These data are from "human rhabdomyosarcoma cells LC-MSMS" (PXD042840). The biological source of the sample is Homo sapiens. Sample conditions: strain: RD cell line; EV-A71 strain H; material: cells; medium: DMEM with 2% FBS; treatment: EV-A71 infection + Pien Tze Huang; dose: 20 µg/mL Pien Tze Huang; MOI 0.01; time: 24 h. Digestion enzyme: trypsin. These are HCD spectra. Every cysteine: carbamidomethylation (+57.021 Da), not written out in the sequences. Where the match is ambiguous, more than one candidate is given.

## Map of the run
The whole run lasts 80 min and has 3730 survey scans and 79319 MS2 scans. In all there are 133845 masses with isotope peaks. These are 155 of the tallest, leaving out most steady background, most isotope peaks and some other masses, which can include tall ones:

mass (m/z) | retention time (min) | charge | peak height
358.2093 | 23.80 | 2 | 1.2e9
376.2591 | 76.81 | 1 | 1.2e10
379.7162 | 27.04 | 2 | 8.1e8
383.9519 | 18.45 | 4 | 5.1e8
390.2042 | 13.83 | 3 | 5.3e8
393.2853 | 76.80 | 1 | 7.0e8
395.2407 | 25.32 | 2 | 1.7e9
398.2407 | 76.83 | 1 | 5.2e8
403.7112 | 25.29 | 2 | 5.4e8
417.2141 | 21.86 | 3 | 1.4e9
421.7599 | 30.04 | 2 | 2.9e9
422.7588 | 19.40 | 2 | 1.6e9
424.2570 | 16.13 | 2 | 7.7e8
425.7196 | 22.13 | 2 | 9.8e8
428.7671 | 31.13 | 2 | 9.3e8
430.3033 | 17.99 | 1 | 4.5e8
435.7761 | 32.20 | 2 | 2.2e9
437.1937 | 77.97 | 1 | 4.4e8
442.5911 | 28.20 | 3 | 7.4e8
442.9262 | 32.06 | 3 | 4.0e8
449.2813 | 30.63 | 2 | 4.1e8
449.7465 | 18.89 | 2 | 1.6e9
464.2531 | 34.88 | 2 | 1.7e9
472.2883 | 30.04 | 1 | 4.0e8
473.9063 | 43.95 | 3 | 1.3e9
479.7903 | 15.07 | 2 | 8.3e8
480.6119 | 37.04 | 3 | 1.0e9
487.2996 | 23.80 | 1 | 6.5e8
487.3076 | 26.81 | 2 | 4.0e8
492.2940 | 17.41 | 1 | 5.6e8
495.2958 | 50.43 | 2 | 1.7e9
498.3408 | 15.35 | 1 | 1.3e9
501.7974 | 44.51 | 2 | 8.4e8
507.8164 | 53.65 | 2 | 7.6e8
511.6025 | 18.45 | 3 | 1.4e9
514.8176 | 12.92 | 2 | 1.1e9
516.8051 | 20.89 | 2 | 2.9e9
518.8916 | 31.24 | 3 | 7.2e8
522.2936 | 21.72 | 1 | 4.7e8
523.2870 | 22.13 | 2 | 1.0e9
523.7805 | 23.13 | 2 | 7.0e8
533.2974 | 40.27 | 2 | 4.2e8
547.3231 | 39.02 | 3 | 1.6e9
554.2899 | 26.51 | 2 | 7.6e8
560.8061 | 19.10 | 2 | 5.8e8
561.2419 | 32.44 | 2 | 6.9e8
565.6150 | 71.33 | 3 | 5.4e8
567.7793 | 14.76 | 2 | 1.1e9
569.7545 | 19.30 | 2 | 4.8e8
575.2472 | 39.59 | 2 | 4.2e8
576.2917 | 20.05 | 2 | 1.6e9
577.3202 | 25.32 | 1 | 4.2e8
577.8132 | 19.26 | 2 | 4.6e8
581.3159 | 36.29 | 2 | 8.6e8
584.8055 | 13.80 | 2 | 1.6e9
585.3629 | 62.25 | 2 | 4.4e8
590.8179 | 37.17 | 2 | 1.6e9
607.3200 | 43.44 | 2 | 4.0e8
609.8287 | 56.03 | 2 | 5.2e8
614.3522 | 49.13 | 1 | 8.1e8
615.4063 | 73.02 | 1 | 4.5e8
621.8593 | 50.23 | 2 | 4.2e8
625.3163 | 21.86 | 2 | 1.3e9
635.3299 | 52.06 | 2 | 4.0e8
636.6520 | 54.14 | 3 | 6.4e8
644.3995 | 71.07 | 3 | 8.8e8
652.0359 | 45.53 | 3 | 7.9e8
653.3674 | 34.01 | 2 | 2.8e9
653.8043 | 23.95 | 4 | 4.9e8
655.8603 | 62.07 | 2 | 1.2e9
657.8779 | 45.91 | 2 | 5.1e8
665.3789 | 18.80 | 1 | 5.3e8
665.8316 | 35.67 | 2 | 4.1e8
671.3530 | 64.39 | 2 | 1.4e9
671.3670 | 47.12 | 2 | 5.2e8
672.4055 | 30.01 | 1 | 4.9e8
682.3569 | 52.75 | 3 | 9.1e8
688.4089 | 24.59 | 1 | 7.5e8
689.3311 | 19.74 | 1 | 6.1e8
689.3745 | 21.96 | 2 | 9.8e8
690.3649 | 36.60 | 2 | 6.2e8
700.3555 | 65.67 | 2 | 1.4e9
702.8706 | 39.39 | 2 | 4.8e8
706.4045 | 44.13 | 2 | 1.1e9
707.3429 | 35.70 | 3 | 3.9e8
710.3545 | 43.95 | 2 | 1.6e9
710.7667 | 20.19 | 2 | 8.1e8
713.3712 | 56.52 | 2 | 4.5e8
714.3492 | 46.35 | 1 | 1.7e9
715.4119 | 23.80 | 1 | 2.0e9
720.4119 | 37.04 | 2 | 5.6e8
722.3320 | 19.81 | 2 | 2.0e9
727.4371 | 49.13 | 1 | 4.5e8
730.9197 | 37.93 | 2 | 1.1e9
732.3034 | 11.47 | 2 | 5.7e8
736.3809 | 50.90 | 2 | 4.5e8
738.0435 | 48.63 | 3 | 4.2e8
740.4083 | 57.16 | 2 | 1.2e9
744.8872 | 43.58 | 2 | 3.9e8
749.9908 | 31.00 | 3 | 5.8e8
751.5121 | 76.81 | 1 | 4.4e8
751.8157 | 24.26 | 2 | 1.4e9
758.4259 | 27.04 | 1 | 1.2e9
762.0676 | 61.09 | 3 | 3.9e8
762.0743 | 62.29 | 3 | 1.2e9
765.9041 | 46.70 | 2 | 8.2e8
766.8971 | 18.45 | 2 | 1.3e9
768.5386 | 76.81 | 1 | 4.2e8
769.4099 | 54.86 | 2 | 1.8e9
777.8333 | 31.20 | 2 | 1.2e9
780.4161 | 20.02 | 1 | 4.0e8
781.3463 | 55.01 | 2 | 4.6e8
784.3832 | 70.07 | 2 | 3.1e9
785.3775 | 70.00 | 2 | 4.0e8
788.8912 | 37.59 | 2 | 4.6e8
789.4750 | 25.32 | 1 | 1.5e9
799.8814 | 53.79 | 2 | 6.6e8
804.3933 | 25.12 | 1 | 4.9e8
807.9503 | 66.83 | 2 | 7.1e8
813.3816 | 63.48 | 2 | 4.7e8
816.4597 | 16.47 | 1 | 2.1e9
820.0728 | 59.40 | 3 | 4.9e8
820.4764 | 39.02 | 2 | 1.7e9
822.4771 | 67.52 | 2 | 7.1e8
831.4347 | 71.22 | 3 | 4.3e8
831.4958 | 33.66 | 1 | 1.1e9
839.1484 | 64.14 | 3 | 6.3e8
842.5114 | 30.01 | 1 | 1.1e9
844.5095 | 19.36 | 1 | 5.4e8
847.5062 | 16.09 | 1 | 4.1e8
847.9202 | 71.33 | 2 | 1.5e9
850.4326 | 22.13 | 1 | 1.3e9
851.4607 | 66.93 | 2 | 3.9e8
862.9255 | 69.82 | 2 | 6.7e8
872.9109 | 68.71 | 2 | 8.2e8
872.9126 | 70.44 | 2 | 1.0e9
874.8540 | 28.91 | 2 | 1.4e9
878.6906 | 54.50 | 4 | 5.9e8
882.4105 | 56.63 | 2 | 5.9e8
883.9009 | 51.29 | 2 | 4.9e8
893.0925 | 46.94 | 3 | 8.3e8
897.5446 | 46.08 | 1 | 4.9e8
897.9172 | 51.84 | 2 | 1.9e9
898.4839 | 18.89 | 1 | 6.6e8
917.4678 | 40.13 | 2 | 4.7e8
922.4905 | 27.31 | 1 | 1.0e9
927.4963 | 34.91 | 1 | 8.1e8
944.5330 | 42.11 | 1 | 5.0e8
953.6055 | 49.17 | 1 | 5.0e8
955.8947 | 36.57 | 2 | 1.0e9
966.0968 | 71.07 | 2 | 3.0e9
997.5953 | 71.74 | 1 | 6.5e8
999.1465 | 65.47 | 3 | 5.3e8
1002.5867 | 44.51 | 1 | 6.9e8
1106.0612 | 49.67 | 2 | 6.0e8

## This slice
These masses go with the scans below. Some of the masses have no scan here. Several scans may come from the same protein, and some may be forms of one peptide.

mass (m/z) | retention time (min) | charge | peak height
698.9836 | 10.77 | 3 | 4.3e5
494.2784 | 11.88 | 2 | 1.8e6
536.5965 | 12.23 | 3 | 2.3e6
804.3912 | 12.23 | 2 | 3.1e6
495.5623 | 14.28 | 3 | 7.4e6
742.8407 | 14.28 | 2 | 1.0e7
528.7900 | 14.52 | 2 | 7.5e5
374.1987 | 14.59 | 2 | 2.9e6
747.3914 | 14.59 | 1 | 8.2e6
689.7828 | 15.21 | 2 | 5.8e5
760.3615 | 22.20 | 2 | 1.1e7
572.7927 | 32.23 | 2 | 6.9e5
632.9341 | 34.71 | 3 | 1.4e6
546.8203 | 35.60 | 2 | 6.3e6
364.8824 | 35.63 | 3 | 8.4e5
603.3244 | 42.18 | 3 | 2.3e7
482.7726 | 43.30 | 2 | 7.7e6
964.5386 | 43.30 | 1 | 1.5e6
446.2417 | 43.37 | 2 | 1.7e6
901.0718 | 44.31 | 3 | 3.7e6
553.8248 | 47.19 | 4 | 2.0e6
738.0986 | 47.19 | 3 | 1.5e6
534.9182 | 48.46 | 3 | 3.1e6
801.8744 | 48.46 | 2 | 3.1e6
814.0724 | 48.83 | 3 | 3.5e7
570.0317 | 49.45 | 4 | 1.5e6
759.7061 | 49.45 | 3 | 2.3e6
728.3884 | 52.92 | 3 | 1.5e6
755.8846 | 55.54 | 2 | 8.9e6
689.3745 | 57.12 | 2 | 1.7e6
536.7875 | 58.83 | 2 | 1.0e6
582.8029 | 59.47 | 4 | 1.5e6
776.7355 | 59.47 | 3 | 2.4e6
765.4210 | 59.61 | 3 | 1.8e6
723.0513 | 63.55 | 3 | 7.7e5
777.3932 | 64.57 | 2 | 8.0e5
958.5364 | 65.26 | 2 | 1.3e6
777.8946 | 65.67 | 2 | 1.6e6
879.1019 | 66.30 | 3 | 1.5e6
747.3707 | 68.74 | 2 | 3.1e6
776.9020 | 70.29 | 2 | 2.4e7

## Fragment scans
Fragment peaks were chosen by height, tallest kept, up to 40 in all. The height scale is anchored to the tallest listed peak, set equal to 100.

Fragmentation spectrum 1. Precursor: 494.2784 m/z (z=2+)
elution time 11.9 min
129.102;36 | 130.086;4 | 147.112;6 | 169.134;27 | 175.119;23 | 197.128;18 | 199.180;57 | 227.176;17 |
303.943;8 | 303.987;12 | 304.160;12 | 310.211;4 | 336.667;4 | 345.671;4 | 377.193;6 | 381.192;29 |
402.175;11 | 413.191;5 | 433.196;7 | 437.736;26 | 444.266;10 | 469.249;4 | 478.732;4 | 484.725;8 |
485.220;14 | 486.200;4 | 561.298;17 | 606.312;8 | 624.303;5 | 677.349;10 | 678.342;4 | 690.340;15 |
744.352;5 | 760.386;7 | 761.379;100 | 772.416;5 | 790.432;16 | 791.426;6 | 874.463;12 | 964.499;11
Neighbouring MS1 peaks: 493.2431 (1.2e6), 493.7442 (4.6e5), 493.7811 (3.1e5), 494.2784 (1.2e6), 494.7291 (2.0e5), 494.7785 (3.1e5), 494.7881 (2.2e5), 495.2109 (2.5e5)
Assignment: IIAEKEER
Match probability: 0.99
Protein: Gamma-aminobutyric acid type B receptor subunit 1 (GABBR1, Q9UBS5)
Annotation:
m/z 175.12: y1
m/z 199.18: a2
m/z 227.18: b2
m/z 304.16: y2
m/z 336.67: y5-H2O++
m/z 345.67: y5++
m/z 381.19: y6++
m/z 433.20: y3
m/z 437.74: y7++
m/z 561.30: y4
m/z 690.34: y5
m/z 744.35: y6-NH3
m/z 761.38: y6
m/z 874.46: y7

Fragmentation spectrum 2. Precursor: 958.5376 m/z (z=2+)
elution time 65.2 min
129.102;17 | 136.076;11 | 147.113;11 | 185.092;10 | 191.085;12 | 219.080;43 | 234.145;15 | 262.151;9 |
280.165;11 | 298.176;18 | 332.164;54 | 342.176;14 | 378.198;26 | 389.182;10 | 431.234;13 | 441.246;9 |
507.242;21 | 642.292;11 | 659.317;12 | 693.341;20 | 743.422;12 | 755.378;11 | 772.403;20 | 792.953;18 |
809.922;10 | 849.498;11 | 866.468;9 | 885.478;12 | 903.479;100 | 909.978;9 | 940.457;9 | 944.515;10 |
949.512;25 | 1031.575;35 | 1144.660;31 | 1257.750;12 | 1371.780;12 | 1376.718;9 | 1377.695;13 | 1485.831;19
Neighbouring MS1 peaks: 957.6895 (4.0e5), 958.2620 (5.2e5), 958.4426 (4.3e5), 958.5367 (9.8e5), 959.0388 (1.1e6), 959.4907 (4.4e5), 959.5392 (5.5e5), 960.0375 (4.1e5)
Assignment: SMIVNNLLKPISVEGSSK
Match probability: 0.99
Protein: Calcyclin-binding protein (CACYBP, Q9HB71)
Annotation:
m/z 129.10: y1-H2O
m/z 147.11: y1
m/z 191.09: a2
m/z 219.08: b2
m/z 234.15: y2
m/z 280.17: int(PIS-H2O)
m/z 298.18: int(PIS)
m/z 332.16: b3
m/z 342.18: int(NNL)
m/z 378.20: y4
m/z 431.23: b4
m/z 441.25: int(IVNN)
m/z 507.24: y5
m/z 642.29: b6-NH3
m/z 659.32: b6
m/z 693.34: y7
m/z 743.42: y14++
m/z 755.38: b7-NH3
m/z 772.40: b7
m/z 792.95: y15++
m/z 849.50: y16++
m/z 885.48: b8
m/z 903.48: y9
m/z 1031.58: y10
m/z 1144.66: y11
m/z 1257.75: y12
m/z 1371.78: y13
m/z 1485.83: y14

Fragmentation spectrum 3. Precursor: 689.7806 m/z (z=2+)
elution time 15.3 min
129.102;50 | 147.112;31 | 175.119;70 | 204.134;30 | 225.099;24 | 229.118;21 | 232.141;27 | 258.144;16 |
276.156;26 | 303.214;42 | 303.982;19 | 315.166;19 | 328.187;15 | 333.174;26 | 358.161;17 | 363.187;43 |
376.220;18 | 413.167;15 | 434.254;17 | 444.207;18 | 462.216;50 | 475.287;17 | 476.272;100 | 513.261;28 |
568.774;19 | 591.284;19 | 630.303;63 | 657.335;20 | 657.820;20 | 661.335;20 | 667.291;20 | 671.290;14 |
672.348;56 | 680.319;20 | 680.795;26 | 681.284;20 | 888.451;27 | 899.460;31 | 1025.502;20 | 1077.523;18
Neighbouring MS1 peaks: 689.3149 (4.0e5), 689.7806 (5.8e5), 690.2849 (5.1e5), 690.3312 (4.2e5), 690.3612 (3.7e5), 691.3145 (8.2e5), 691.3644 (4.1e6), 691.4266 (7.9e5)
Assignment: none found

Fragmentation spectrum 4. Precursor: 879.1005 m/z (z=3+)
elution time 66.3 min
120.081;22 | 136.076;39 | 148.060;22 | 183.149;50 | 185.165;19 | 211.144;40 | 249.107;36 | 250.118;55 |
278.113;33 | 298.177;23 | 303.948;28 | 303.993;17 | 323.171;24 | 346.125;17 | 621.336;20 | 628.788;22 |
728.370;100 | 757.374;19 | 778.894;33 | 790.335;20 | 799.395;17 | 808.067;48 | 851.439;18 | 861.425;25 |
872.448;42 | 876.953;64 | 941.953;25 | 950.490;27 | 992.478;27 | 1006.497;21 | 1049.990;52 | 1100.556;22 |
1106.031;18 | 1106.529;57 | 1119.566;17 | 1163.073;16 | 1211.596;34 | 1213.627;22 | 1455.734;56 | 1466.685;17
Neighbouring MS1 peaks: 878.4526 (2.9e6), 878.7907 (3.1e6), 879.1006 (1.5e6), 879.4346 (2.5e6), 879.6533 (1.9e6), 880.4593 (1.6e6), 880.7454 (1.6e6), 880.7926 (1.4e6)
Assignment: NYTEDIFPVTPPELEETIRDEK
Match probability: 0.60
Protein: Ligand-dependent nuclear receptor-interacting factor 1 (LRIF1, Q5T3J3), if the peptide is right
Annotation:
m/z 120.08: immonium F
m/z 136.08: immonium Y
m/z 250.12: a2
m/z 278.11: b2
m/z 298.18: int(PVT)
m/z 346.13: int(TED)
m/z 728.37: y12++
m/z 778.89: y13++
m/z 872.45: y7-H2O
m/z 876.95: y15++
m/z 950.49: y16++
m/z 1455.73: y12

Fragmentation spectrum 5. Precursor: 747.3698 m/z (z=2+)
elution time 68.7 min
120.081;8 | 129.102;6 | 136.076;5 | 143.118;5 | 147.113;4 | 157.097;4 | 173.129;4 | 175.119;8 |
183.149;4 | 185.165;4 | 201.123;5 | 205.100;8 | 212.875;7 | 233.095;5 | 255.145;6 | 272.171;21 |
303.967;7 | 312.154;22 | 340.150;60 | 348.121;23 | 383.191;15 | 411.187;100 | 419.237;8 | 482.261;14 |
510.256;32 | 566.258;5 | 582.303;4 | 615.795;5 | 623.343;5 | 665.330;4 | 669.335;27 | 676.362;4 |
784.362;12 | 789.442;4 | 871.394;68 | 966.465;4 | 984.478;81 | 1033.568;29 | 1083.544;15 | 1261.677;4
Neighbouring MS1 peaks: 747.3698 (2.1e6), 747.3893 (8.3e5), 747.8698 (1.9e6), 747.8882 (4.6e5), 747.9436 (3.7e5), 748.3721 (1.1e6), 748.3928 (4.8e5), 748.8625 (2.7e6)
Assignment: [Gln->pyro-Glu]-QDIAVISDSYFPR
Match probability: 0.99
Protein: Laminin subunit gamma-1 (LAMC1, P11047)
Annotation:
m/z 120.08: immonium F
m/z 136.08: immonium Y
m/z 173.13: int(IS-CO)
m/z 175.12: y1
m/z 201.12: int(IS)
m/z 255.15: y2-NH3
m/z 272.17: y2
m/z 312.15: a3
m/z 340.15: b3
m/z 383.19: a4
m/z 411.19: b4
m/z 419.24: y3
m/z 482.26: a5
m/z 510.26: b5
m/z 582.30: y4
m/z 623.34: b6
m/z 669.34: y5
m/z 784.36: y6
m/z 871.39: y7
m/z 966.47: y8-H2O
m/z 984.48: y8
m/z 1083.54: y9
Probable second peptide in the scan: TMDLPFLEASTLR (2+), giving b2 233.10, b3 348.12, y6 676.36, y7 789.44, y9 1033.57, y11 1261.68

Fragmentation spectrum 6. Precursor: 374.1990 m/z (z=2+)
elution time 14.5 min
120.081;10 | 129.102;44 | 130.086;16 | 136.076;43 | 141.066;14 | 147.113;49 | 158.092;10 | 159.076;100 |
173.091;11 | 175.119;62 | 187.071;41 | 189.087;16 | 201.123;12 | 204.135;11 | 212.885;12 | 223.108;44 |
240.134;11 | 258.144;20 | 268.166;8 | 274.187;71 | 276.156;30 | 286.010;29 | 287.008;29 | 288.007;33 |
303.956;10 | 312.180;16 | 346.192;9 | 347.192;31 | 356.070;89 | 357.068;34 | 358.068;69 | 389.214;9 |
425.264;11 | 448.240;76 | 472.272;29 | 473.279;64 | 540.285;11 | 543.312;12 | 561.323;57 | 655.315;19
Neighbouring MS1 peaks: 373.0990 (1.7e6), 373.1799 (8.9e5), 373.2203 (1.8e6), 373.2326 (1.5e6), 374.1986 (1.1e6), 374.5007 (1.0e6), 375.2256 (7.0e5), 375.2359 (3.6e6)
Assignment: DALTAEK
Match probability: 0.99
Protein: Calcyclin-binding protein (CACYBP, Q9HB71)
Annotation:
m/z 129.10: y1-H2O
m/z 130.09: y1-NH3
m/z 147.11: y1
m/z 159.08: a2
m/z 187.07: b2
m/z 258.14: y2-H2O
m/z 276.16: y2
m/z 347.19: y3
m/z 448.24: y4
m/z 543.31: y5-H2O
m/z 561.32: y5

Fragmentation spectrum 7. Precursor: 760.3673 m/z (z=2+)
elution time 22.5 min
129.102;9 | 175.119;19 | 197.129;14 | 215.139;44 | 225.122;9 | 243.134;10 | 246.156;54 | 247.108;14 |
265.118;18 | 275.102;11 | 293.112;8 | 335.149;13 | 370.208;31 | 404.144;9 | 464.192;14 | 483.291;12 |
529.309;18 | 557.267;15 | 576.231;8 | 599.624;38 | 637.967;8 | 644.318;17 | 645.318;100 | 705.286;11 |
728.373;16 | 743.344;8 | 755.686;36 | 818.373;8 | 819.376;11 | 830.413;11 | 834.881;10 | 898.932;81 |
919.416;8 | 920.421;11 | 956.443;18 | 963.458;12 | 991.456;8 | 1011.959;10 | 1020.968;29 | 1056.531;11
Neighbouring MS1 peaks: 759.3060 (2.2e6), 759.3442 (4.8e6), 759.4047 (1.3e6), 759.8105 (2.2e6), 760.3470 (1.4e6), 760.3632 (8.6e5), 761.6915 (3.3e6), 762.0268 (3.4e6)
Assignment: GRVEDVVVSDECR
Match probability: 0.90
Protein: Glucosamine 6-phosphate N-acetyltransferase (GNPNAT1, Q96EK6)
Annotation:
m/z 175.12: y1
m/z 335.15: y2
m/z 464.19: y3
m/z 557.27: b5
m/z 963.46: y8
m/z 1056.53: b10

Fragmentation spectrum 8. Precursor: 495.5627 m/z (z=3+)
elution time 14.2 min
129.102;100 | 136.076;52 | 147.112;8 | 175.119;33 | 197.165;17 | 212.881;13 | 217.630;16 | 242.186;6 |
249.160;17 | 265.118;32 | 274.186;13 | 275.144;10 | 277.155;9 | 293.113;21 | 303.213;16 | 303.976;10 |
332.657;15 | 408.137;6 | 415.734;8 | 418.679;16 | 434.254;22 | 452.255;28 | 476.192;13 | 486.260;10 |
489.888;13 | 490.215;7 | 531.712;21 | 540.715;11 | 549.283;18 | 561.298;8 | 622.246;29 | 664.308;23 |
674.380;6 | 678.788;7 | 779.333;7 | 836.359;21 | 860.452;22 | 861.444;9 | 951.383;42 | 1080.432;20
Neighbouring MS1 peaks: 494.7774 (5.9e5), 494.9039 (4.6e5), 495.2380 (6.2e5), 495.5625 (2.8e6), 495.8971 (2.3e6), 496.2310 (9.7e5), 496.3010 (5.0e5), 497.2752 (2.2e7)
Assignment: KIYEDGDDDMKR
Match probability: 0.99
Protein: Calcyclin-binding protein (CACYBP, Q9HB71)
Annotation:
m/z 136.08: immonium Y
m/z 175.12: y1
m/z 217.63: y3++
m/z 242.19: b2
m/z 249.16: int(IY-CO)
m/z 265.12: int(YE-CO)
m/z 275.14: y4++
m/z 277.16: int(IY)
m/z 293.11: int(YE)
m/z 303.21: y2
m/z 332.66: y5++
m/z 408.14: int(YED)
m/z 418.68: y7++
m/z 434.25: y3
m/z 476.19: y8++
m/z 489.89: prec-NH3+++
m/z 531.71: y9-H2O++
m/z 540.72: y9++
m/z 549.28: y4
m/z 622.25: y10++
m/z 664.31: y5
m/z 678.79: y11++
m/z 779.33: y6
m/z 836.36: y7
m/z 951.38: y8
m/z 1080.43: y9

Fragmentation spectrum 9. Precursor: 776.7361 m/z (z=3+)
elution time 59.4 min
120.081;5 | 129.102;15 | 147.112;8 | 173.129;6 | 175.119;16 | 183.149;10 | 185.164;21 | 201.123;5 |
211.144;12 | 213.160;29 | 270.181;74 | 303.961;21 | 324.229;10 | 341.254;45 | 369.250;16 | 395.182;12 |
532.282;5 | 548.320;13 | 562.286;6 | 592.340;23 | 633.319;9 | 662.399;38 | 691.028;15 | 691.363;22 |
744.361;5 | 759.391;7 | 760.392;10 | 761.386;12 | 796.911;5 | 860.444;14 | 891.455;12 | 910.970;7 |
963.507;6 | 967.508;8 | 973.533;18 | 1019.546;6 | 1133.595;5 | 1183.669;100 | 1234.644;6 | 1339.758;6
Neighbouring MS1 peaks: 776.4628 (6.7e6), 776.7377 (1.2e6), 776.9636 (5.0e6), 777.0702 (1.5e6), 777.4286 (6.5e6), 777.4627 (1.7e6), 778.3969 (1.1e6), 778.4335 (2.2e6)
Assignment: WAHLDIAGVMTNKDEVPYLR
Match probability: 0.99
Protein: Cytosol aminopeptidase (LAP3, P28838)
Annotation:
m/z 175.12: y1
m/z 395.18: b3
m/z 548.32: y4
m/z 691.03: y18+++
m/z 691.36: y18+++ M+1
m/z 761.39: y13++
m/z 796.91: y14++
m/z 891.46: y7
m/z 910.97: y16++
m/z 963.51: b9
m/z 967.51: y17++
m/z 1019.55: y8
m/z 1133.60: y9
m/z 1234.64: y10
Probable second peptide in the scan: VLGVPIIVQASQAEK (2+), giving y1 147.11, b2 213.16, b3 270.18, b4 369.25, y5 562.29, y6 633.32, y8 860.44, y9 973.53, y11 1183.67, y13 1339.76

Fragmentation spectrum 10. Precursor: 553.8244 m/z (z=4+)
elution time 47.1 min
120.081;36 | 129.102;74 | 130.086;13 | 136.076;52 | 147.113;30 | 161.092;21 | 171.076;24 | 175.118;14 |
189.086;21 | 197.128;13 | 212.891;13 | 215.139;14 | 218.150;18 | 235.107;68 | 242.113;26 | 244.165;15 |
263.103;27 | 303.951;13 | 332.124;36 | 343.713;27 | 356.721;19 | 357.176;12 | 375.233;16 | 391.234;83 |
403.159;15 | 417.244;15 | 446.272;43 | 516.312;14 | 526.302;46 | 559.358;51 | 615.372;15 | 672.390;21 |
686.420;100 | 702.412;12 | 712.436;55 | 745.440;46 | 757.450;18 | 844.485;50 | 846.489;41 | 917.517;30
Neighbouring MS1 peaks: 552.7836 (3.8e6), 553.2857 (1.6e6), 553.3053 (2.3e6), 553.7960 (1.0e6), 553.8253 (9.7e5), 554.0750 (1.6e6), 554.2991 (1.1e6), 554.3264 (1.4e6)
Assignment: KKELQELNELFKPVVAAQK
Match probability: 0.90
Protein: Zinc finger CCCH domain-containing protein 15 (ZC3H15, Q8WU90)
Annotation:
m/z 120.08: immonium F
m/z 129.10: b2++
m/z 130.09: y1-NH3
m/z 147.11: y1
m/z 356.72: y7++
m/z 357.18: int(ELN)
m/z 417.24: y4
m/z 516.31: y5
m/z 615.37: y6
m/z 672.39: y12++
m/z 712.44: y7

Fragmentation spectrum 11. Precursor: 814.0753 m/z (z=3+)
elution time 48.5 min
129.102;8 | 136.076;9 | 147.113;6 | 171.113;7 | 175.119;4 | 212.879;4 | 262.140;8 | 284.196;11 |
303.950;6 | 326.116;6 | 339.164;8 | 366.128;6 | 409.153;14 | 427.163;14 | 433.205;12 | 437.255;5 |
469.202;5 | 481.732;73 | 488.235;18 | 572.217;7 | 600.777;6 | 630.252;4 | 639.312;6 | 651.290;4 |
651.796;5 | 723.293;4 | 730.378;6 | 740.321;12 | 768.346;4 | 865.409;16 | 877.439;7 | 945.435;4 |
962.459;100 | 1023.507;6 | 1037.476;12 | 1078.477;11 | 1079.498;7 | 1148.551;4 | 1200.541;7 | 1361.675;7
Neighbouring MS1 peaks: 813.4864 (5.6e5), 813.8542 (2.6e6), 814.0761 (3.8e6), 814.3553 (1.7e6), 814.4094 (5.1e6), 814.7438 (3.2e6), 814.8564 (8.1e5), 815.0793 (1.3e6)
Assignment: GLIPSSPQNEPTASVPPESDVYR
Match probability: 0.90
Protein: Isoform 2 of PDZ and LIM domain protein 3 (PDLIM3, Q53GG5-2)
Annotation:
m/z 136.08: immonium Y
m/z 171.11: b2
m/z 175.12: y1
m/z 284.20: b3
m/z 433.21: y7++
m/z 437.26: y3
m/z 469.20: int(PQNE)
m/z 481.73: y8++
m/z 639.31: y5
m/z 768.35: y6
m/z 865.41: y7
m/z 877.44: b9-NH3
m/z 945.44: y8-NH3
m/z 962.46: y8
m/z 1023.51: b10
m/z 1148.55: y10
m/z 1361.68: b14-H2O

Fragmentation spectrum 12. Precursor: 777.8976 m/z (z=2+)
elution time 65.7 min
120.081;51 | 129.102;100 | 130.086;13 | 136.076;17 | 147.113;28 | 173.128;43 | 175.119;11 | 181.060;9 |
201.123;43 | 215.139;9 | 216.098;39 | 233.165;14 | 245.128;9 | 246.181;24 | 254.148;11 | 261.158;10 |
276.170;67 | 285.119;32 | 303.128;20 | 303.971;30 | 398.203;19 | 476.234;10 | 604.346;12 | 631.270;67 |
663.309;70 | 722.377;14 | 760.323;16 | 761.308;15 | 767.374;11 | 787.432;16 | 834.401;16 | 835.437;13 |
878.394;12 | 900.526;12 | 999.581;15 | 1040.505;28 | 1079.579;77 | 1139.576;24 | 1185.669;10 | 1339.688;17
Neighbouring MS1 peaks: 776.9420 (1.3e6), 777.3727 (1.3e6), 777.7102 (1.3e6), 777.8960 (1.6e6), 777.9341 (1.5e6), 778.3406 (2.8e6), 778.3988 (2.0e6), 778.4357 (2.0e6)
Assignment: SQSIVSSVFSEAWK
Match probability: 0.90
Protein: Ras-associated and pleckstrin homology domains-containing protein 1 (RAPH1, Q70E73)
Annotation:
m/z 120.08: immonium F
m/z 129.10: y1-H2O
m/z 130.09: y1-NH3
m/z 147.11: y1
m/z 216.10: b2
m/z 285.12: b3-H2O
m/z 303.13: b3
m/z 398.20: b4-H2O
m/z 767.37: y6
m/z 1040.51: y9
m/z 1139.58: y10
m/z 1339.69: y12

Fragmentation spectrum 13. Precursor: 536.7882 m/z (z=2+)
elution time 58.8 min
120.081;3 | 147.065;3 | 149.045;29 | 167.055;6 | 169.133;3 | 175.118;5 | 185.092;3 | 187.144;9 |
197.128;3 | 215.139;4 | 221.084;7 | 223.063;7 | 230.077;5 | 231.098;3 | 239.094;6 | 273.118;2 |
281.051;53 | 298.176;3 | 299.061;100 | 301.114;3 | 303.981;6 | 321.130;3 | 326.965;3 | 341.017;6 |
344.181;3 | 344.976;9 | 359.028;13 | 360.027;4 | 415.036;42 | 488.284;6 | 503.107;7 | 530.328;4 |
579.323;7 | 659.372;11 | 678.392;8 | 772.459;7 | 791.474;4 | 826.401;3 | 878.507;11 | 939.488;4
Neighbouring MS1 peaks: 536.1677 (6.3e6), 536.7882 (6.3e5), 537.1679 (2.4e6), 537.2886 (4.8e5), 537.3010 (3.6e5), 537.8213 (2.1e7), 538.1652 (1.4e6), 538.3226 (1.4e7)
Assignment: N[Deamidated]GGALEELIR
Match probability: 0.75
Protein: Dehydrogenase/reductase SDR family member 7B (DHRS7B, Q6IAN0), if the peptide is right
Annotation:
m/z 175.12: y1
m/z 230.08: b3
m/z 273.12: a4
m/z 301.11: b4
m/z 530.33: y4
m/z 659.37: y5
m/z 772.46: y6

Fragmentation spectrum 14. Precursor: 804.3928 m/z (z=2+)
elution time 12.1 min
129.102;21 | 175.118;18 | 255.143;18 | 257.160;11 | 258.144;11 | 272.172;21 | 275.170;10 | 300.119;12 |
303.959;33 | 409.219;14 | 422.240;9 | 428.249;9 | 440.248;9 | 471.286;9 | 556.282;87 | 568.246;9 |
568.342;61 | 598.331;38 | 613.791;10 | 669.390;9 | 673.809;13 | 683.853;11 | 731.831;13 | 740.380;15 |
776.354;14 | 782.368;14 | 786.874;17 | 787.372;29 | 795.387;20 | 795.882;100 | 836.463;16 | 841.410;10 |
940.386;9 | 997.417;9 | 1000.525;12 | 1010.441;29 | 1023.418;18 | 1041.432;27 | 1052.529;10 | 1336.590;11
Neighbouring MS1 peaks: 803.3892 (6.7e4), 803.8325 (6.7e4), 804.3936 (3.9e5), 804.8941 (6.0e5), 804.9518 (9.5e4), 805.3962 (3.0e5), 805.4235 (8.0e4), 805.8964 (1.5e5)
Assignment: MLHDNRNEPTQPR
Match probability: 0.99
Protein: Isoform 2 of PDZ and LIM domain protein 3 (PDLIM3, Q53GG5-2) (or a close relative)
Annotation:
m/z 175.12: y1
m/z 255.14: y2-NH3
m/z 272.17: y2
m/z 556.28: y9++
m/z 598.33: y5
m/z 613.79: y10++
m/z 673.81: y11-NH3++
m/z 795.39: prec-H2O++
m/z 795.88: prec-NH3++
m/z 841.41: y7
m/z 1010.44: b8
m/z 1336.59: b11

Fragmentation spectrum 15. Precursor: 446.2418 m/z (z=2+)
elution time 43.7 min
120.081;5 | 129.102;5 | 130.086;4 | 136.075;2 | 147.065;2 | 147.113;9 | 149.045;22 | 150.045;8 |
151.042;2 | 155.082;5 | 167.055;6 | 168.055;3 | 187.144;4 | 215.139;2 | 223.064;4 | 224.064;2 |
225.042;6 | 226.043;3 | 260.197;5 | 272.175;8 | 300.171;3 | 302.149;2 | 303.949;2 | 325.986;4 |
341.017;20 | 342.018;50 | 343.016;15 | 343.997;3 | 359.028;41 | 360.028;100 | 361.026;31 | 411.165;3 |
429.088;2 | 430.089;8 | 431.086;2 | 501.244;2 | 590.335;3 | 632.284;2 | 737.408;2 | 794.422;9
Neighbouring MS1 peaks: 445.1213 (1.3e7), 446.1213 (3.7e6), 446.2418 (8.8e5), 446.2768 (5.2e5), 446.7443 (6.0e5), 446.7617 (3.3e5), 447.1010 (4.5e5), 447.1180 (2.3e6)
Assignment: PGFAQMLK
Match probability: 0.90
Protein: T-complex protein 1 subunit theta (CCT8, P50990)
Annotation:
m/z 120.08: immonium F
m/z 129.10: y1-H2O
m/z 130.09: y1-NH3
m/z 147.11: y1
m/z 155.08: b2
m/z 260.20: y2
m/z 302.15: b3
m/z 501.24: b5
m/z 590.34: y5
m/z 632.28: b6
m/z 737.41: y6
m/z 794.42: y7

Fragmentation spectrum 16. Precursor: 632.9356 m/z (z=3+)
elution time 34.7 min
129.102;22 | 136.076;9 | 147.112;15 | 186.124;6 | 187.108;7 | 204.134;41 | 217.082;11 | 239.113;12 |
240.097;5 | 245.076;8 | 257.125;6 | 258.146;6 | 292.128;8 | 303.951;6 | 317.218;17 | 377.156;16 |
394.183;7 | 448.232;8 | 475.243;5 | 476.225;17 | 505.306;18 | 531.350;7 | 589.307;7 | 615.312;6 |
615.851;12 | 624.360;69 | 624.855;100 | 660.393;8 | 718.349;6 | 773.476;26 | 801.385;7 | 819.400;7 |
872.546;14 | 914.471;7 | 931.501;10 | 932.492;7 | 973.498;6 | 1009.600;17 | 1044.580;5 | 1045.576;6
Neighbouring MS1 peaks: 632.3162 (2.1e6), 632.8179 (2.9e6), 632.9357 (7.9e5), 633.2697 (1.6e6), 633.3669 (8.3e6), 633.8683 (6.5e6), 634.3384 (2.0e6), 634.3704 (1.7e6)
Assignment: DEELEKDTMDNWDEK
Match probability: 0.60
Protein: Zinc finger CCCH domain-containing protein 15 (ZC3H15, Q8WU90), if the peptide is right
Annotation:
m/z 129.10: y1-H2O
m/z 147.11: y1
m/z 217.08: a2
m/z 245.08: b2
m/z 258.15: y2-H2O
Probable second peptide in the scan: QQHVIETLIGK (2+), giving y2 204.13, b2 257.13, y3 317.22, b3 394.18, y5 531.35, y6 660.39, y7 773.48, y8 872.55, y9 1009.60

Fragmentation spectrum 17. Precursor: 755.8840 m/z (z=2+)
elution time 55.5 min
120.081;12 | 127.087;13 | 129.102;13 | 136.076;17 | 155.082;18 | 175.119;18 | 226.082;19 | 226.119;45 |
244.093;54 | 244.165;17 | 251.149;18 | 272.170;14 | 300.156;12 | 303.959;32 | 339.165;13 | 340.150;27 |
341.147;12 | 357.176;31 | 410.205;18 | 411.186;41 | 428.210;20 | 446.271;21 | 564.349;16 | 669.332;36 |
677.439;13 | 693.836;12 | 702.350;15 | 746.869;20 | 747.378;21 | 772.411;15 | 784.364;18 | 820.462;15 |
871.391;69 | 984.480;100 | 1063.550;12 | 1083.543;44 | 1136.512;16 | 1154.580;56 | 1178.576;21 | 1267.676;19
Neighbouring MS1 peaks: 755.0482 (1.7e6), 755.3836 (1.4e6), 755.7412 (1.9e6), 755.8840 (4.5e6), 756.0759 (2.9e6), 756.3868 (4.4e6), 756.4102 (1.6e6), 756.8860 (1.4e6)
Compared with scan 5, the neutral mass is about 17.03 Da heavier. The peaks in common include scan 5's y1, y2, y5, y6, y7, y8 and y9. Shifted by that mass: that scan's b3 to 357.18, b4 to 428.21.
Assignment: QDIAVISDSYFPR
Match probability: 0.99
Protein: Laminin subunit gamma-1 (LAMC1, P11047)
Annotation:
m/z 120.08: immonium F
m/z 136.08: immonium Y
m/z 175.12: y1
m/z 226.08: b2-H2O
m/z 244.09: b2
m/z 272.17: y2
m/z 300.16: int(DIA)
m/z 339.17: b3-H2O
m/z 340.15: b3-NH3
m/z 357.18: b3
m/z 410.21: b4-H2O
m/z 411.19: b4-NH3
m/z 428.21: b4
m/z 669.33: y5
m/z 746.87: prec-H2O++
m/z 747.38: prec-NH3++
m/z 784.36: y6
m/z 871.39: y7
m/z 984.48: y8
m/z 1083.54: y9
m/z 1154.58: y10
m/z 1267.68: y11
Probable second peptide in the scan: LHSIILANPQDNENFIATVR (3+), giving b2 251.15, y4 446.27, b5 564.35, y7 820.46, y9 1063.55, y10 1178.58

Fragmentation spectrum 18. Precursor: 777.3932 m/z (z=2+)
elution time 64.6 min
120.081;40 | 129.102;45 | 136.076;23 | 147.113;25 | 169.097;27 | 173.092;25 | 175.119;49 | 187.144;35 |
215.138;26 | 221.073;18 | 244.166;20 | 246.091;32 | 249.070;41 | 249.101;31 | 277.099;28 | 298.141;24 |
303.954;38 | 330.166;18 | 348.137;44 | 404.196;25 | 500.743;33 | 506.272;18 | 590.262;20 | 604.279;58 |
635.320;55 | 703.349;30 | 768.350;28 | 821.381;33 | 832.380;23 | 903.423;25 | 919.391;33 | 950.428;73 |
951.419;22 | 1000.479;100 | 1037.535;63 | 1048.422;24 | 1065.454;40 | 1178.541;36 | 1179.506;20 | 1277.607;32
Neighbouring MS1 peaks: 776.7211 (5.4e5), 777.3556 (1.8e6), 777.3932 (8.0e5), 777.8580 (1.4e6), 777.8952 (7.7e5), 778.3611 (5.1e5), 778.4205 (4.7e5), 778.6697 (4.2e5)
Assignment: TAMNVN[Deamidated]EIFMAIAK
Match probability: 0.35
Protein: Ras-related protein Rab-5C (RAB5C, P51148), if the peptide is right
Annotation:
m/z 120.08: immonium F
m/z 129.10: y1-H2O
m/z 147.11: y1
m/z 173.09: b2
m/z 1037.54: y9

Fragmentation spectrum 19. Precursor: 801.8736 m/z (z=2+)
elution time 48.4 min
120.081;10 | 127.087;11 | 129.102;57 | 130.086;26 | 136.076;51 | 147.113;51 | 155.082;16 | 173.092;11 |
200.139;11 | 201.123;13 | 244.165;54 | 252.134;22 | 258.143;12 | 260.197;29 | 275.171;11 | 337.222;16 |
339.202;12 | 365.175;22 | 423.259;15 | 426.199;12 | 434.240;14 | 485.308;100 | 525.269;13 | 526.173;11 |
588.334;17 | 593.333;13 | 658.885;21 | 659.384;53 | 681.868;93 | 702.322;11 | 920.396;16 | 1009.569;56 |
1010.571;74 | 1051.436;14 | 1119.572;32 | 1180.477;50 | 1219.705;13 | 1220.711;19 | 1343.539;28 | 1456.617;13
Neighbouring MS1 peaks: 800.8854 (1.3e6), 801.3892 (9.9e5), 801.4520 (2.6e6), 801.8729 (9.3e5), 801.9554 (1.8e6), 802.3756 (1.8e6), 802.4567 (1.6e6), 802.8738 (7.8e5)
Assignment: GMLREDSMMEYLK
Match probability: 0.99
Protein: Radixin (RDX, P35241)
Annotation:
m/z 129.10: y1-H2O
m/z 130.09: y1-NH3
m/z 136.08: immonium Y
m/z 147.11: y1
m/z 260.20: y2
m/z 423.26: y3
m/z 702.32: b6
m/z 920.40: b8
m/z 1051.44: b9
m/z 1180.48: b10
m/z 1343.54: b11
m/z 1456.62: b12
Probable second peptide in the scan: EVGPPLPQEAVPLQK (2+), giving y2 275.17, y4 485.31, b6 593.33, y9 1009.57, y11 1219.71

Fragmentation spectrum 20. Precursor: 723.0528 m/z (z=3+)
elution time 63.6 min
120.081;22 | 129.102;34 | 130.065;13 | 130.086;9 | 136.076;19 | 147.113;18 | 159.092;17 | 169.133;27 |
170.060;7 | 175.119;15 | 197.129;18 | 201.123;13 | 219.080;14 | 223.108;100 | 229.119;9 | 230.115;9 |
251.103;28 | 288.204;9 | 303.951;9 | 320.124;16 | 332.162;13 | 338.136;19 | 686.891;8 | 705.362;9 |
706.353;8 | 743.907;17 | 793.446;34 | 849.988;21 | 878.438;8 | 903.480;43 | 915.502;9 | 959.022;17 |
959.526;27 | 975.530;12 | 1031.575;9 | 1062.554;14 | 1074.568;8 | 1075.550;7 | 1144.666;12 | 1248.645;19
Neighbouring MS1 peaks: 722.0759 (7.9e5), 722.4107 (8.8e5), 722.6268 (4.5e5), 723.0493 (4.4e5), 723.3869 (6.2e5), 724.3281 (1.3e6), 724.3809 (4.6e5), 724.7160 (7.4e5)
Against scan 2, this peptide measures about 251.08 Da heavier. The peaks in common include scan 2's y1, y9, y10 and y11.
Assignment: SYSMIVNN[Deamidated]LLKPISVEGSSK
Match probability: 0.85
Next best: SYSMIVN[Deamidated]NLLKPISVEGSSK, probability 0.15
Localization is not certain.
Protein: Calcyclin-binding protein (CACYBP, Q9HB71)
Annotation for the first candidate:
m/z 129.10: y1-H2O
m/z 130.09: y1-NH3
m/z 136.08: immonium Y
m/z 147.11: y1
m/z 201.12: int(IS)
m/z 219.08: int(SM)
m/z 223.11: a2
m/z 229.12: int(N[Deamidated]L)
m/z 251.10: b2
m/z 320.12: b3-H2O
m/z 332.16: int(SMI)
m/z 338.14: b3
m/z 686.89: y13++
m/z 743.91: y14++
m/z 793.45: y15++
m/z 849.99: y16++
m/z 903.48: y9
m/z 915.50: y17++
m/z 959.02: y18++
m/z 959.53: y18++ M+1
m/z 1031.58: y10
m/z 1144.67: y11

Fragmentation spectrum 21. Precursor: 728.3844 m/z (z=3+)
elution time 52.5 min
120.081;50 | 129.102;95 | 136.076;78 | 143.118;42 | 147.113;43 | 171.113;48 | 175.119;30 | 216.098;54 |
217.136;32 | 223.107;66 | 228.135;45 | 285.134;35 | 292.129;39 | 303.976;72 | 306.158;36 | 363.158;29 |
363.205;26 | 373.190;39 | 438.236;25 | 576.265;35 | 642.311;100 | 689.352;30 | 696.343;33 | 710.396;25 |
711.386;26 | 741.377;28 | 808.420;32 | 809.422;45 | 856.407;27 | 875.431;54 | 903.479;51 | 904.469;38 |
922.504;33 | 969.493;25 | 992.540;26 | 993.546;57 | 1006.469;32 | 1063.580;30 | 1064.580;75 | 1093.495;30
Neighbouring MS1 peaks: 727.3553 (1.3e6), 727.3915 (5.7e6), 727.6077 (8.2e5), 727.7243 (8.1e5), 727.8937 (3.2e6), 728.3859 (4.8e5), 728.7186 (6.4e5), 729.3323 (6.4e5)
Assignment: unidentified

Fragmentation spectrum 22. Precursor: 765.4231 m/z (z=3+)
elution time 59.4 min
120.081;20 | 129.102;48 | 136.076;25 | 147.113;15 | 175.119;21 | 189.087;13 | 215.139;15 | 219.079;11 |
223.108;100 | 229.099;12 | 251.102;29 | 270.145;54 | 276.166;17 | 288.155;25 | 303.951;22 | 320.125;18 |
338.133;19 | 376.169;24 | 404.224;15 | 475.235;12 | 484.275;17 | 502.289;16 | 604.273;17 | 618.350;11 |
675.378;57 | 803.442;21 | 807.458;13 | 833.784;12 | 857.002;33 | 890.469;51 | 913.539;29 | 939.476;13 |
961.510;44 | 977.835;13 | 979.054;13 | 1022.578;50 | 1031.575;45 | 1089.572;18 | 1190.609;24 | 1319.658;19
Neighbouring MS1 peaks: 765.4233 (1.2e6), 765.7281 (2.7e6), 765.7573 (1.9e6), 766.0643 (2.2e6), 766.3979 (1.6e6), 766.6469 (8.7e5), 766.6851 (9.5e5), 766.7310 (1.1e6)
Relative to scan 20, this peptide measures about 127.11 Da heavier. The peaks in common include scan 20's b2, b3 and y1. Shifted by that mass, divided by the ion's charge: scan 20's y14++ to 807.46 (y15++ here), y15++ to 857.00 (y16++ here), y16++ to 913.54 (y17++ here), y17++ to 979.05 (y18++ here), y18++ to 1022.58 (y19++ here).
Assignment: SYSMIVNNLLKPISVEGSSKK
Match probability: 0.90
Protein: Calcyclin-binding protein (CACYBP, Q9HB71)
Annotation:
m/z 129.10: y1-H2O
m/z 136.08: immonium Y
m/z 147.11: y1
m/z 223.11: a2
m/z 251.10: b2
m/z 320.13: b3-H2O
m/z 338.13: b3
m/z 807.46: y15++
m/z 857.00: y16++
m/z 913.54: y17++
m/z 979.05: y18++
m/z 1022.58: y19++
m/z 1031.58: y10
Probable second peptide in the scan: STVLTPMFVETQASQGTLQTR (3+), giving y1 175.12, b2 189.09, y2 276.17, b3 288.16, y3 404.22, b5 502.29, y6 675.38, y8 890.47, y9 961.51, y11 1190.61, y12 1319.66

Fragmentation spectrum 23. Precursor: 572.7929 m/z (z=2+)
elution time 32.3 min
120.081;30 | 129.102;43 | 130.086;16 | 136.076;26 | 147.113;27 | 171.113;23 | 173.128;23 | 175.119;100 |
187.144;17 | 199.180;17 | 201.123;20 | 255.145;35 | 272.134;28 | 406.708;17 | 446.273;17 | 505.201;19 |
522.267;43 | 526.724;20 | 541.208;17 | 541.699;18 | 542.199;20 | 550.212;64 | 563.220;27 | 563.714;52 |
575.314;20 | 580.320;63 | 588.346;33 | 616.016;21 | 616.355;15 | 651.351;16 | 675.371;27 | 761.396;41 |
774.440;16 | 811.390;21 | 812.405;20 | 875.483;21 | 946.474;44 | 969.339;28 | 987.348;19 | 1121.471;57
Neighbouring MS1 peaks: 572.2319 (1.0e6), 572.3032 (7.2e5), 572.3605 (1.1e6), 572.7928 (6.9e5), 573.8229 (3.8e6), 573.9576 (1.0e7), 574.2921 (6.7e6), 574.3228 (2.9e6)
Assignment: TPGQWETGLR
Match probability: 0.99
Protein: Disintegrin and metalloproteinase domain-containing protein 12 (ADAM12, O43184)
Annotation:
m/z 171.11: a2
m/z 175.12: y1
m/z 446.27: y4
m/z 522.27: y9++
m/z 575.31: y5
m/z 761.40: y6
m/z 946.47: y8

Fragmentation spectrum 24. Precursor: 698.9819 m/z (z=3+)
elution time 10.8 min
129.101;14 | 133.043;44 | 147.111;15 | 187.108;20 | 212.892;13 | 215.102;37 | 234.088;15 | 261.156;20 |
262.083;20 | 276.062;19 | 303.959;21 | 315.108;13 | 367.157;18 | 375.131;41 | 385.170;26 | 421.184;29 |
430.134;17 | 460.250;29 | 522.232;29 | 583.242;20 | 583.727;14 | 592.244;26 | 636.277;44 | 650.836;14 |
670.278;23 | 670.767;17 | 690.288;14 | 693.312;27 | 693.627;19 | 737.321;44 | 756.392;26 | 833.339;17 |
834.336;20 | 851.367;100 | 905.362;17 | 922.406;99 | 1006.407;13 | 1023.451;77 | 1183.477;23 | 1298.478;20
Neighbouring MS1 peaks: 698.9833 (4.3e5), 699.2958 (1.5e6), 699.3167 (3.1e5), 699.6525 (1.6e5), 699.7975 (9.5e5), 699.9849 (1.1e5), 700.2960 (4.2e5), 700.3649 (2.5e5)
Assignment: HRHPLDHDCSGEGHPTSR
Match probability: 0.60
Protein: AN1-type zinc finger protein 2B (ZFAND2B, Q8WV99), if the peptide is right
Annotation:
m/z 133.04: immonium C(cam)
m/z 460.25: y4
m/z 670.28: y12++
m/z 693.31: prec-NH3+++
m/z 756.39: b6
Probable second peptide in the scan: VDCTANTNTCNK (2+), giving y1 147.11, b2 215.10, y2 261.16, b3 375.13, y3 421.18, y4 522.23, y5 636.28, y6 737.32, y7 851.37, y8 922.41, y9 1023.45, y10 1183.48

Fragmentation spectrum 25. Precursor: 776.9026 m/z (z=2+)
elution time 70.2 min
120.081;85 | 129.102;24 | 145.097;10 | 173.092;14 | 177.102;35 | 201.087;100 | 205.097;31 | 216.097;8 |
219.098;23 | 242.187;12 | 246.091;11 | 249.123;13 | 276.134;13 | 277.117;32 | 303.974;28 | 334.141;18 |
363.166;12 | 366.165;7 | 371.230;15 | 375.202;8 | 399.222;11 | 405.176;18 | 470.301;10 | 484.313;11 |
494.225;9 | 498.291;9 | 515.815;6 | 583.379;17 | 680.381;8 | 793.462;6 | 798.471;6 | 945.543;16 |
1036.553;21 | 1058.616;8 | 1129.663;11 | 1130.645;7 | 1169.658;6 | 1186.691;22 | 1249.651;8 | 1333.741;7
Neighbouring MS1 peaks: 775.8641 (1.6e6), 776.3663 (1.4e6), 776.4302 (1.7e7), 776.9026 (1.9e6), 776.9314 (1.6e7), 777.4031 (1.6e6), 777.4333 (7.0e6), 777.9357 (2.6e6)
Assignment: TAMNVNEIFMAIAK
Match probability: 0.90
Protein: Ras-related protein Rab-5C (RAB5C, P51148)
Annotation:
m/z 120.08: immonium F
m/z 129.10: y1-H2O
m/z 145.10: a2
m/z 173.09: b2
m/z 276.13: a3
m/z 680.38: y6
m/z 793.46: y7
m/z 1036.55: y9
m/z 1249.65: y11
Probable second peptide in the scan: LKEIVTNFLAGFEA (2+), giving y2 219.10, b2 242.19, y3 366.17, b3 371.23, b4 484.31, y5 494.23, b5 583.38, b7 798.47, b8 945.54, b10 1129.66, b11 1186.69

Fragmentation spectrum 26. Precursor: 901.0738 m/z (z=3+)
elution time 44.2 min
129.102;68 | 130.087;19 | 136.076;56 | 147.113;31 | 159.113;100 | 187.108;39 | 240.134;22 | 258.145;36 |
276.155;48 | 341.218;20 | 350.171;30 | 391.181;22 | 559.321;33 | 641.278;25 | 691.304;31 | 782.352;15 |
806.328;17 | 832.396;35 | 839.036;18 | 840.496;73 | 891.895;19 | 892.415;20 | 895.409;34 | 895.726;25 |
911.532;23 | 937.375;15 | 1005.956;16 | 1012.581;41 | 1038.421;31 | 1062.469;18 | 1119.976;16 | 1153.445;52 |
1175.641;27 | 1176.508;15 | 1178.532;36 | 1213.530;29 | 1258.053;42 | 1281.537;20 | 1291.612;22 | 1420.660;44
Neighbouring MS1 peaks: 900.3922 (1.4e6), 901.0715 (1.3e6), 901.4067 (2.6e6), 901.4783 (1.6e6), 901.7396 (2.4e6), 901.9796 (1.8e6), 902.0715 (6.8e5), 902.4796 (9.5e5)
Assignment: SVYIDARDEELEKDTMDNWDEK
Match probability: 0.99
Protein: Zinc finger CCCH domain-containing protein 15 (ZC3H15, Q8WU90)
Annotation:
m/z 129.10: y1-H2O
m/z 130.09: y1-NH3
m/z 136.08: immonium Y
m/z 147.11: y1
m/z 159.11: a2
m/z 187.11: b2
m/z 258.15: y2-H2O
m/z 276.16: y2
m/z 350.17: b3
m/z 391.18: y3
m/z 641.28: y10++
m/z 691.30: y5
m/z 806.33: y6
m/z 832.40: b14++
m/z 839.04: y20+++
m/z 937.38: y7
m/z 1005.96: b17++
m/z 1038.42: y8
m/z 1062.47: y17++
m/z 1119.98: y18++
m/z 1153.45: y9
m/z 1176.51: y19++
m/z 1178.53: b10
m/z 1213.53: b20++
m/z 1258.05: y20++
m/z 1281.54: y10
m/z 1291.61: b11
m/z 1420.66: b12
Probable second peptide in the scan: VVQNDAYTAPALPSSIR (2+), giving y5 559.32, y8 840.50, y9 911.53, y10 1012.58, y11 1175.64

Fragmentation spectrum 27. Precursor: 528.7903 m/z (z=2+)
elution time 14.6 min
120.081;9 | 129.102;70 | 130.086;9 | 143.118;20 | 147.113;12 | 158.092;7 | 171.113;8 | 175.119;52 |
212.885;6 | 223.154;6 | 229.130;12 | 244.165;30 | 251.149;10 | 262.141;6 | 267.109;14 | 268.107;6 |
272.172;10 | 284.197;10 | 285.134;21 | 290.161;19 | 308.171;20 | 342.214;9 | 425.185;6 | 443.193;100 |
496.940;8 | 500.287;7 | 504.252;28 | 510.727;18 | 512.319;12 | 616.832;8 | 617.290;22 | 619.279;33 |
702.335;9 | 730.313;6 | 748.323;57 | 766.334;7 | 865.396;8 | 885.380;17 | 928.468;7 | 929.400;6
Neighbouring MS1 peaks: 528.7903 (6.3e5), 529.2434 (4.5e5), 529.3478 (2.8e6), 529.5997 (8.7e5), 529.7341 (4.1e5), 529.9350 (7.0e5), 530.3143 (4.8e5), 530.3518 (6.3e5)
Assignment: KIYNYLDK
Match probability: 0.50
Next best: KTDHLSLDK, probability 0.15
More than one sequence is compatible with the scan.
Annotation for the first candidate:
m/z 129.10: y1-H2O
m/z 130.09: y1-NH3
m/z 147.11: y1
m/z 251.15: b4-H2O++
m/z 262.14: y2
m/z 928.47: y7

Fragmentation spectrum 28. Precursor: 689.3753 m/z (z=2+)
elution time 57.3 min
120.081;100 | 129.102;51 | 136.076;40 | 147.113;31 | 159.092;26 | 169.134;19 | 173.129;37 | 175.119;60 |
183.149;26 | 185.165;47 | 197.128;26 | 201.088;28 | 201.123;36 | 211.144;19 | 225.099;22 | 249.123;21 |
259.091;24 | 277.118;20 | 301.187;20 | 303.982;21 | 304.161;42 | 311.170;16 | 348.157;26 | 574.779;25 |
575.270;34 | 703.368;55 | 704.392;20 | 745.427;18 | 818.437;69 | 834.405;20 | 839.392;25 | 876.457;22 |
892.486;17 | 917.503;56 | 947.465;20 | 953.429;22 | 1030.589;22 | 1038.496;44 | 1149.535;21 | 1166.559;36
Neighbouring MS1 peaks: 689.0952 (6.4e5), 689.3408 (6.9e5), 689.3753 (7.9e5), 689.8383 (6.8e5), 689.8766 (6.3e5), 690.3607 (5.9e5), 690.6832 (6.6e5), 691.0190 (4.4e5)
Assignment: EAFLVNSDLTLR
Match probability: 0.99
Protein: Origin recognition complex subunit 2 (ORC2, Q13416)
Annotation:
m/z 120.08: immonium F
m/z 175.12: y1
m/z 201.09: b2
m/z 348.16: b3
m/z 704.39: y6
m/z 818.44: y7
m/z 917.50: y8
m/z 1030.59: y9

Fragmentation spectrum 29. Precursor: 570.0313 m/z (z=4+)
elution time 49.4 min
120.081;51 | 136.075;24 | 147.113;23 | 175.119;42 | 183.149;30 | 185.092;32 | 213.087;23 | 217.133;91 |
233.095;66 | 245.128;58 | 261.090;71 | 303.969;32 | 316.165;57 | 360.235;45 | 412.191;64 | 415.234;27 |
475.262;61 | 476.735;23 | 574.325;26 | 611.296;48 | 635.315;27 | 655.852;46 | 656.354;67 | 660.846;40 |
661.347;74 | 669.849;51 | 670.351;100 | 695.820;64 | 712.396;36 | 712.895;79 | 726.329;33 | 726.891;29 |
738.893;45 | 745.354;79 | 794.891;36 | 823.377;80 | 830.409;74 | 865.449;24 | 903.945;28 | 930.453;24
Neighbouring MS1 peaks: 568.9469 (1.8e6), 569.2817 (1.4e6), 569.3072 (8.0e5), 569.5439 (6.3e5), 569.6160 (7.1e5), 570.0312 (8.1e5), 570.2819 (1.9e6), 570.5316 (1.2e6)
Assignment: EMIPFAVVGSDHEYQVN[Deamidated]GKR
Match probability: 0.99
Protein: Septin-9 (SEPTIN9, Q9UHD8)
Annotation:
m/z 120.08: immonium F
m/z 136.08: immonium Y
m/z 175.12: y1
m/z 233.10: a2
m/z 261.09: b2
m/z 316.17: int(PFA)
m/z 360.24: y3
m/z 415.23: int(PFAV)
m/z 475.26: y4
m/z 476.74: y17++++
m/z 574.33: y5
m/z 635.32: y17+++
m/z 695.82: y12++
m/z 745.35: y13++
m/z 794.89: y14++
m/z 830.41: y15++
m/z 865.45: y7
m/z 903.95: y16++

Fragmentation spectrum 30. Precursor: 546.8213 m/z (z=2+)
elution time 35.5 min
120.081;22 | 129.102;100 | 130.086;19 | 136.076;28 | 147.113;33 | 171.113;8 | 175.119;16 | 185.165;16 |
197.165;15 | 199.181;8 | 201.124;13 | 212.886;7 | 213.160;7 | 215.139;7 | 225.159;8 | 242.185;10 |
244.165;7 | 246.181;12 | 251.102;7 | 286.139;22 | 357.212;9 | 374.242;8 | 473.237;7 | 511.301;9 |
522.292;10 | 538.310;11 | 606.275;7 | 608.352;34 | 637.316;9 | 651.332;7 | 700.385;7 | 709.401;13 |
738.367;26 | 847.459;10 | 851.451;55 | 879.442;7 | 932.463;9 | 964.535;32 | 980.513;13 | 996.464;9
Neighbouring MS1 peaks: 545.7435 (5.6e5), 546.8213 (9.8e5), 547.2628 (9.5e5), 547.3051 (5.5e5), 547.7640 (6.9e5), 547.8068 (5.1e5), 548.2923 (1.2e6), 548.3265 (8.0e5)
Assignment: KLITDEFVK
Match probability: 0.99
Protein: Melanoma-associated antigen D2 (MAGED2, Q9UNF1) (or a close relative)
Annotation:
m/z 120.08: immonium F
m/z 129.10: y1-H2O
m/z 130.09: y1-NH3
m/z 147.11: y1
m/z 225.16: b2-NH3
m/z 242.19: b2
m/z 246.18: y2
m/z 522.29: y4
m/z 538.31: prec-NH3++
m/z 637.32: y5
m/z 700.39: b6
m/z 738.37: y6
m/z 847.46: b7
m/z 851.45: y7
m/z 964.54: y8

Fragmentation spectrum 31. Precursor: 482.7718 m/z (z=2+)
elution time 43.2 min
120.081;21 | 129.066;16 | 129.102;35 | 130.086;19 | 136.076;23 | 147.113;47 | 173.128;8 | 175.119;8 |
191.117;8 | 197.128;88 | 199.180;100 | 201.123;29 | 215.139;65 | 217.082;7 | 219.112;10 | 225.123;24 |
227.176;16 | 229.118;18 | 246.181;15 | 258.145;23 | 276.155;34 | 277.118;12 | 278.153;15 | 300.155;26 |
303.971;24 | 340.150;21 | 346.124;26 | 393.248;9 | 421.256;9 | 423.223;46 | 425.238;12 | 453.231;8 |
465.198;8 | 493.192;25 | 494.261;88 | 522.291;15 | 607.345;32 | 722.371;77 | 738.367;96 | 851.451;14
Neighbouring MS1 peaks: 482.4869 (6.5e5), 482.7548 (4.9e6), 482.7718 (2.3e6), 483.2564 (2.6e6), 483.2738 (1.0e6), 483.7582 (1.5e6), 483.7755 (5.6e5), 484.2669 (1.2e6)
Against scan 30, the neutral mass is about 128.10 Da lighter. Recurring here: scan 30's y1, y2, y4, y6 and y7.
Assignment: LITDEFVK
Match probability: 0.99
Protein: Melanoma-associated antigen D2 (MAGED2, Q9UNF1) (or a close relative)
Annotation:
m/z 120.08: immonium F
m/z 129.10: y1-H2O
m/z 130.09: y1-NH3
m/z 147.11: y1
m/z 199.18: a2
m/z 227.18: b2
m/z 246.18: y2
m/z 346.12: int(TDE)
m/z 393.25: y3
m/z 425.24: b4-H2O
m/z 493.19: int(TDEF)
m/z 522.29: y4
m/z 738.37: y6
m/z 851.45: y7

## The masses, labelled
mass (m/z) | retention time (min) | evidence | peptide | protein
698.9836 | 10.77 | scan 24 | HRHPLDHDCSGEGHPTSR (uncertain) | ZFAND2B, if the peptide is right
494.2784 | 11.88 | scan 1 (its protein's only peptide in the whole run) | IIAEKEER | GABBR1 (rests on one peptide)
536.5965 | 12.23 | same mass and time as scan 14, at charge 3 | MLHDNRNEPTQPR | PDLIM3 (or a close relative)
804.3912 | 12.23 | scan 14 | MLHDNRNEPTQPR | PDLIM3 (or a close relative)
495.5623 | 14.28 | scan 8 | KIYEDGDDDMKR | CACYBP
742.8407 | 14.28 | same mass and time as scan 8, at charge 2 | KIYEDGDDDMKR | CACYBP
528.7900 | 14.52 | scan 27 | KIYNYLDK (uncertain) | -
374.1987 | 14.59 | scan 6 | DALTAEK | CACYBP
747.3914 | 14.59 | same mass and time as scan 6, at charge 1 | DALTAEK | CACYBP
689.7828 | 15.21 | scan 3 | not assigned | -
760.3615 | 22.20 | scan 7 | GRVEDVVVSDECR | GNPNAT1
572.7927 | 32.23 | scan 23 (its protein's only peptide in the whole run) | TPGQWETGLR | ADAM12 (rests on one peptide)
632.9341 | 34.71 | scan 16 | DEELEKDTMDNWDEK (uncertain) | ZC3H15, if the peptide is right
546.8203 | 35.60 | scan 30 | KLITDEFVK | MAGED2 (or a close relative)
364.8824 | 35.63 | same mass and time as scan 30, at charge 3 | KLITDEFVK | MAGED2 (or a close relative)
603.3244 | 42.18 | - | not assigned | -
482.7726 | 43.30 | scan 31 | LITDEFVK | MAGED2 (or a close relative)
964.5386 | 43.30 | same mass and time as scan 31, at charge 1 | LITDEFVK | MAGED2 (or a close relative)
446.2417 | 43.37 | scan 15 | PGFAQMLK | CCT8
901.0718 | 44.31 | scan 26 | SVYIDARDEELEKDTMDNWDEK | ZC3H15
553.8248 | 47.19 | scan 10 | KKELQELNELFKPVVAAQK | ZC3H15
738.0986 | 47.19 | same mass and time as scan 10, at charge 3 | KKELQELNELFKPVVAAQK | ZC3H15
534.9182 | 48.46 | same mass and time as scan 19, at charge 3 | GMLREDSMMEYLK | RDX
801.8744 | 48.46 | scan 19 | GMLREDSMMEYLK | RDX
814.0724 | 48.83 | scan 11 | GLIPSSPQNEPTASVPPESDVYR | PDLIM3
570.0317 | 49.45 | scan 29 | EMIPFAVVGSDHEYQVN[Deamidated]GKR | SEPTIN9
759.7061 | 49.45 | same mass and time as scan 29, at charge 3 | EMIPFAVVGSDHEYQVN[Deamidated]GKR | SEPTIN9
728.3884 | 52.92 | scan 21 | not assigned | -
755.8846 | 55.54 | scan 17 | QDIAVISDSYFPR | LAMC1
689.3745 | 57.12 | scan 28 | EAFLVNSDLTLR | ORC2
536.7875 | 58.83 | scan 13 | N[Deamidated]GGALEELIR (uncertain) | DHRS7B, if the peptide is right
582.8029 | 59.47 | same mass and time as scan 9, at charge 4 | WAHLDIAGVMTNKDEVPYLR | LAP3
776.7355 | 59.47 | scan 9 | WAHLDIAGVMTNKDEVPYLR | LAP3
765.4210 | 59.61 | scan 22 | SYSMIVNNLLKPISVEGSSKK | CACYBP
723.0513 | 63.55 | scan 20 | SYSMIVNN[Deamidated]LLKPISVEGSSK (site uncertain) | CACYBP
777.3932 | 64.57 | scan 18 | TAMNVN[Deamidated]EIFMAIAK (only a guess) | RAB5C, if the peptide is right
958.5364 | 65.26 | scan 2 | SMIVNNLLKPISVEGSSK | CACYBP
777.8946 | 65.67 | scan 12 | SQSIVSSVFSEAWK | RAPH1
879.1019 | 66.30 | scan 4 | NYTEDIFPVTPPELEETIRDEK (uncertain) | LRIF1, if the peptide is right
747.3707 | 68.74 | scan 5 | [Gln->pyro-Glu]-QDIAVISDSYFPR | LAMC1
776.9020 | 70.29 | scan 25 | TAMNVNEIFMAIAK | RAB5C

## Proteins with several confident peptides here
- Scans 2, 6, 8, 20 and 22: 5 peptides of Calcyclin-binding protein (CACYBP, Q9HB71). These scans cover residues 27-33, 124-144 and 197-208 of its 228 residues.
- Scans 10 and 26: 2 peptides of Zinc finger CCCH domain-containing protein 15 (ZC3H15, Q8WU90). These scans cover residues 75-93 and 135-156 of its 426 residues. Scan 16 may belong here too.
- Scans 11 and 14: 2 peptides of Isoform 2 of PDZ and LIM domain protein 3 (PDLIM3, Q53GG5-2). These scans cover residues 165-200 of its 316 residues. 1 of the peptides could also come from a close relative.
- Scans 30 and 31: 2 peptides of Melanoma-associated antigen D2 (MAGED2, Q9UNF1). These scans cover residues 414-422 of its 606 residues. Each could also come from a close relative.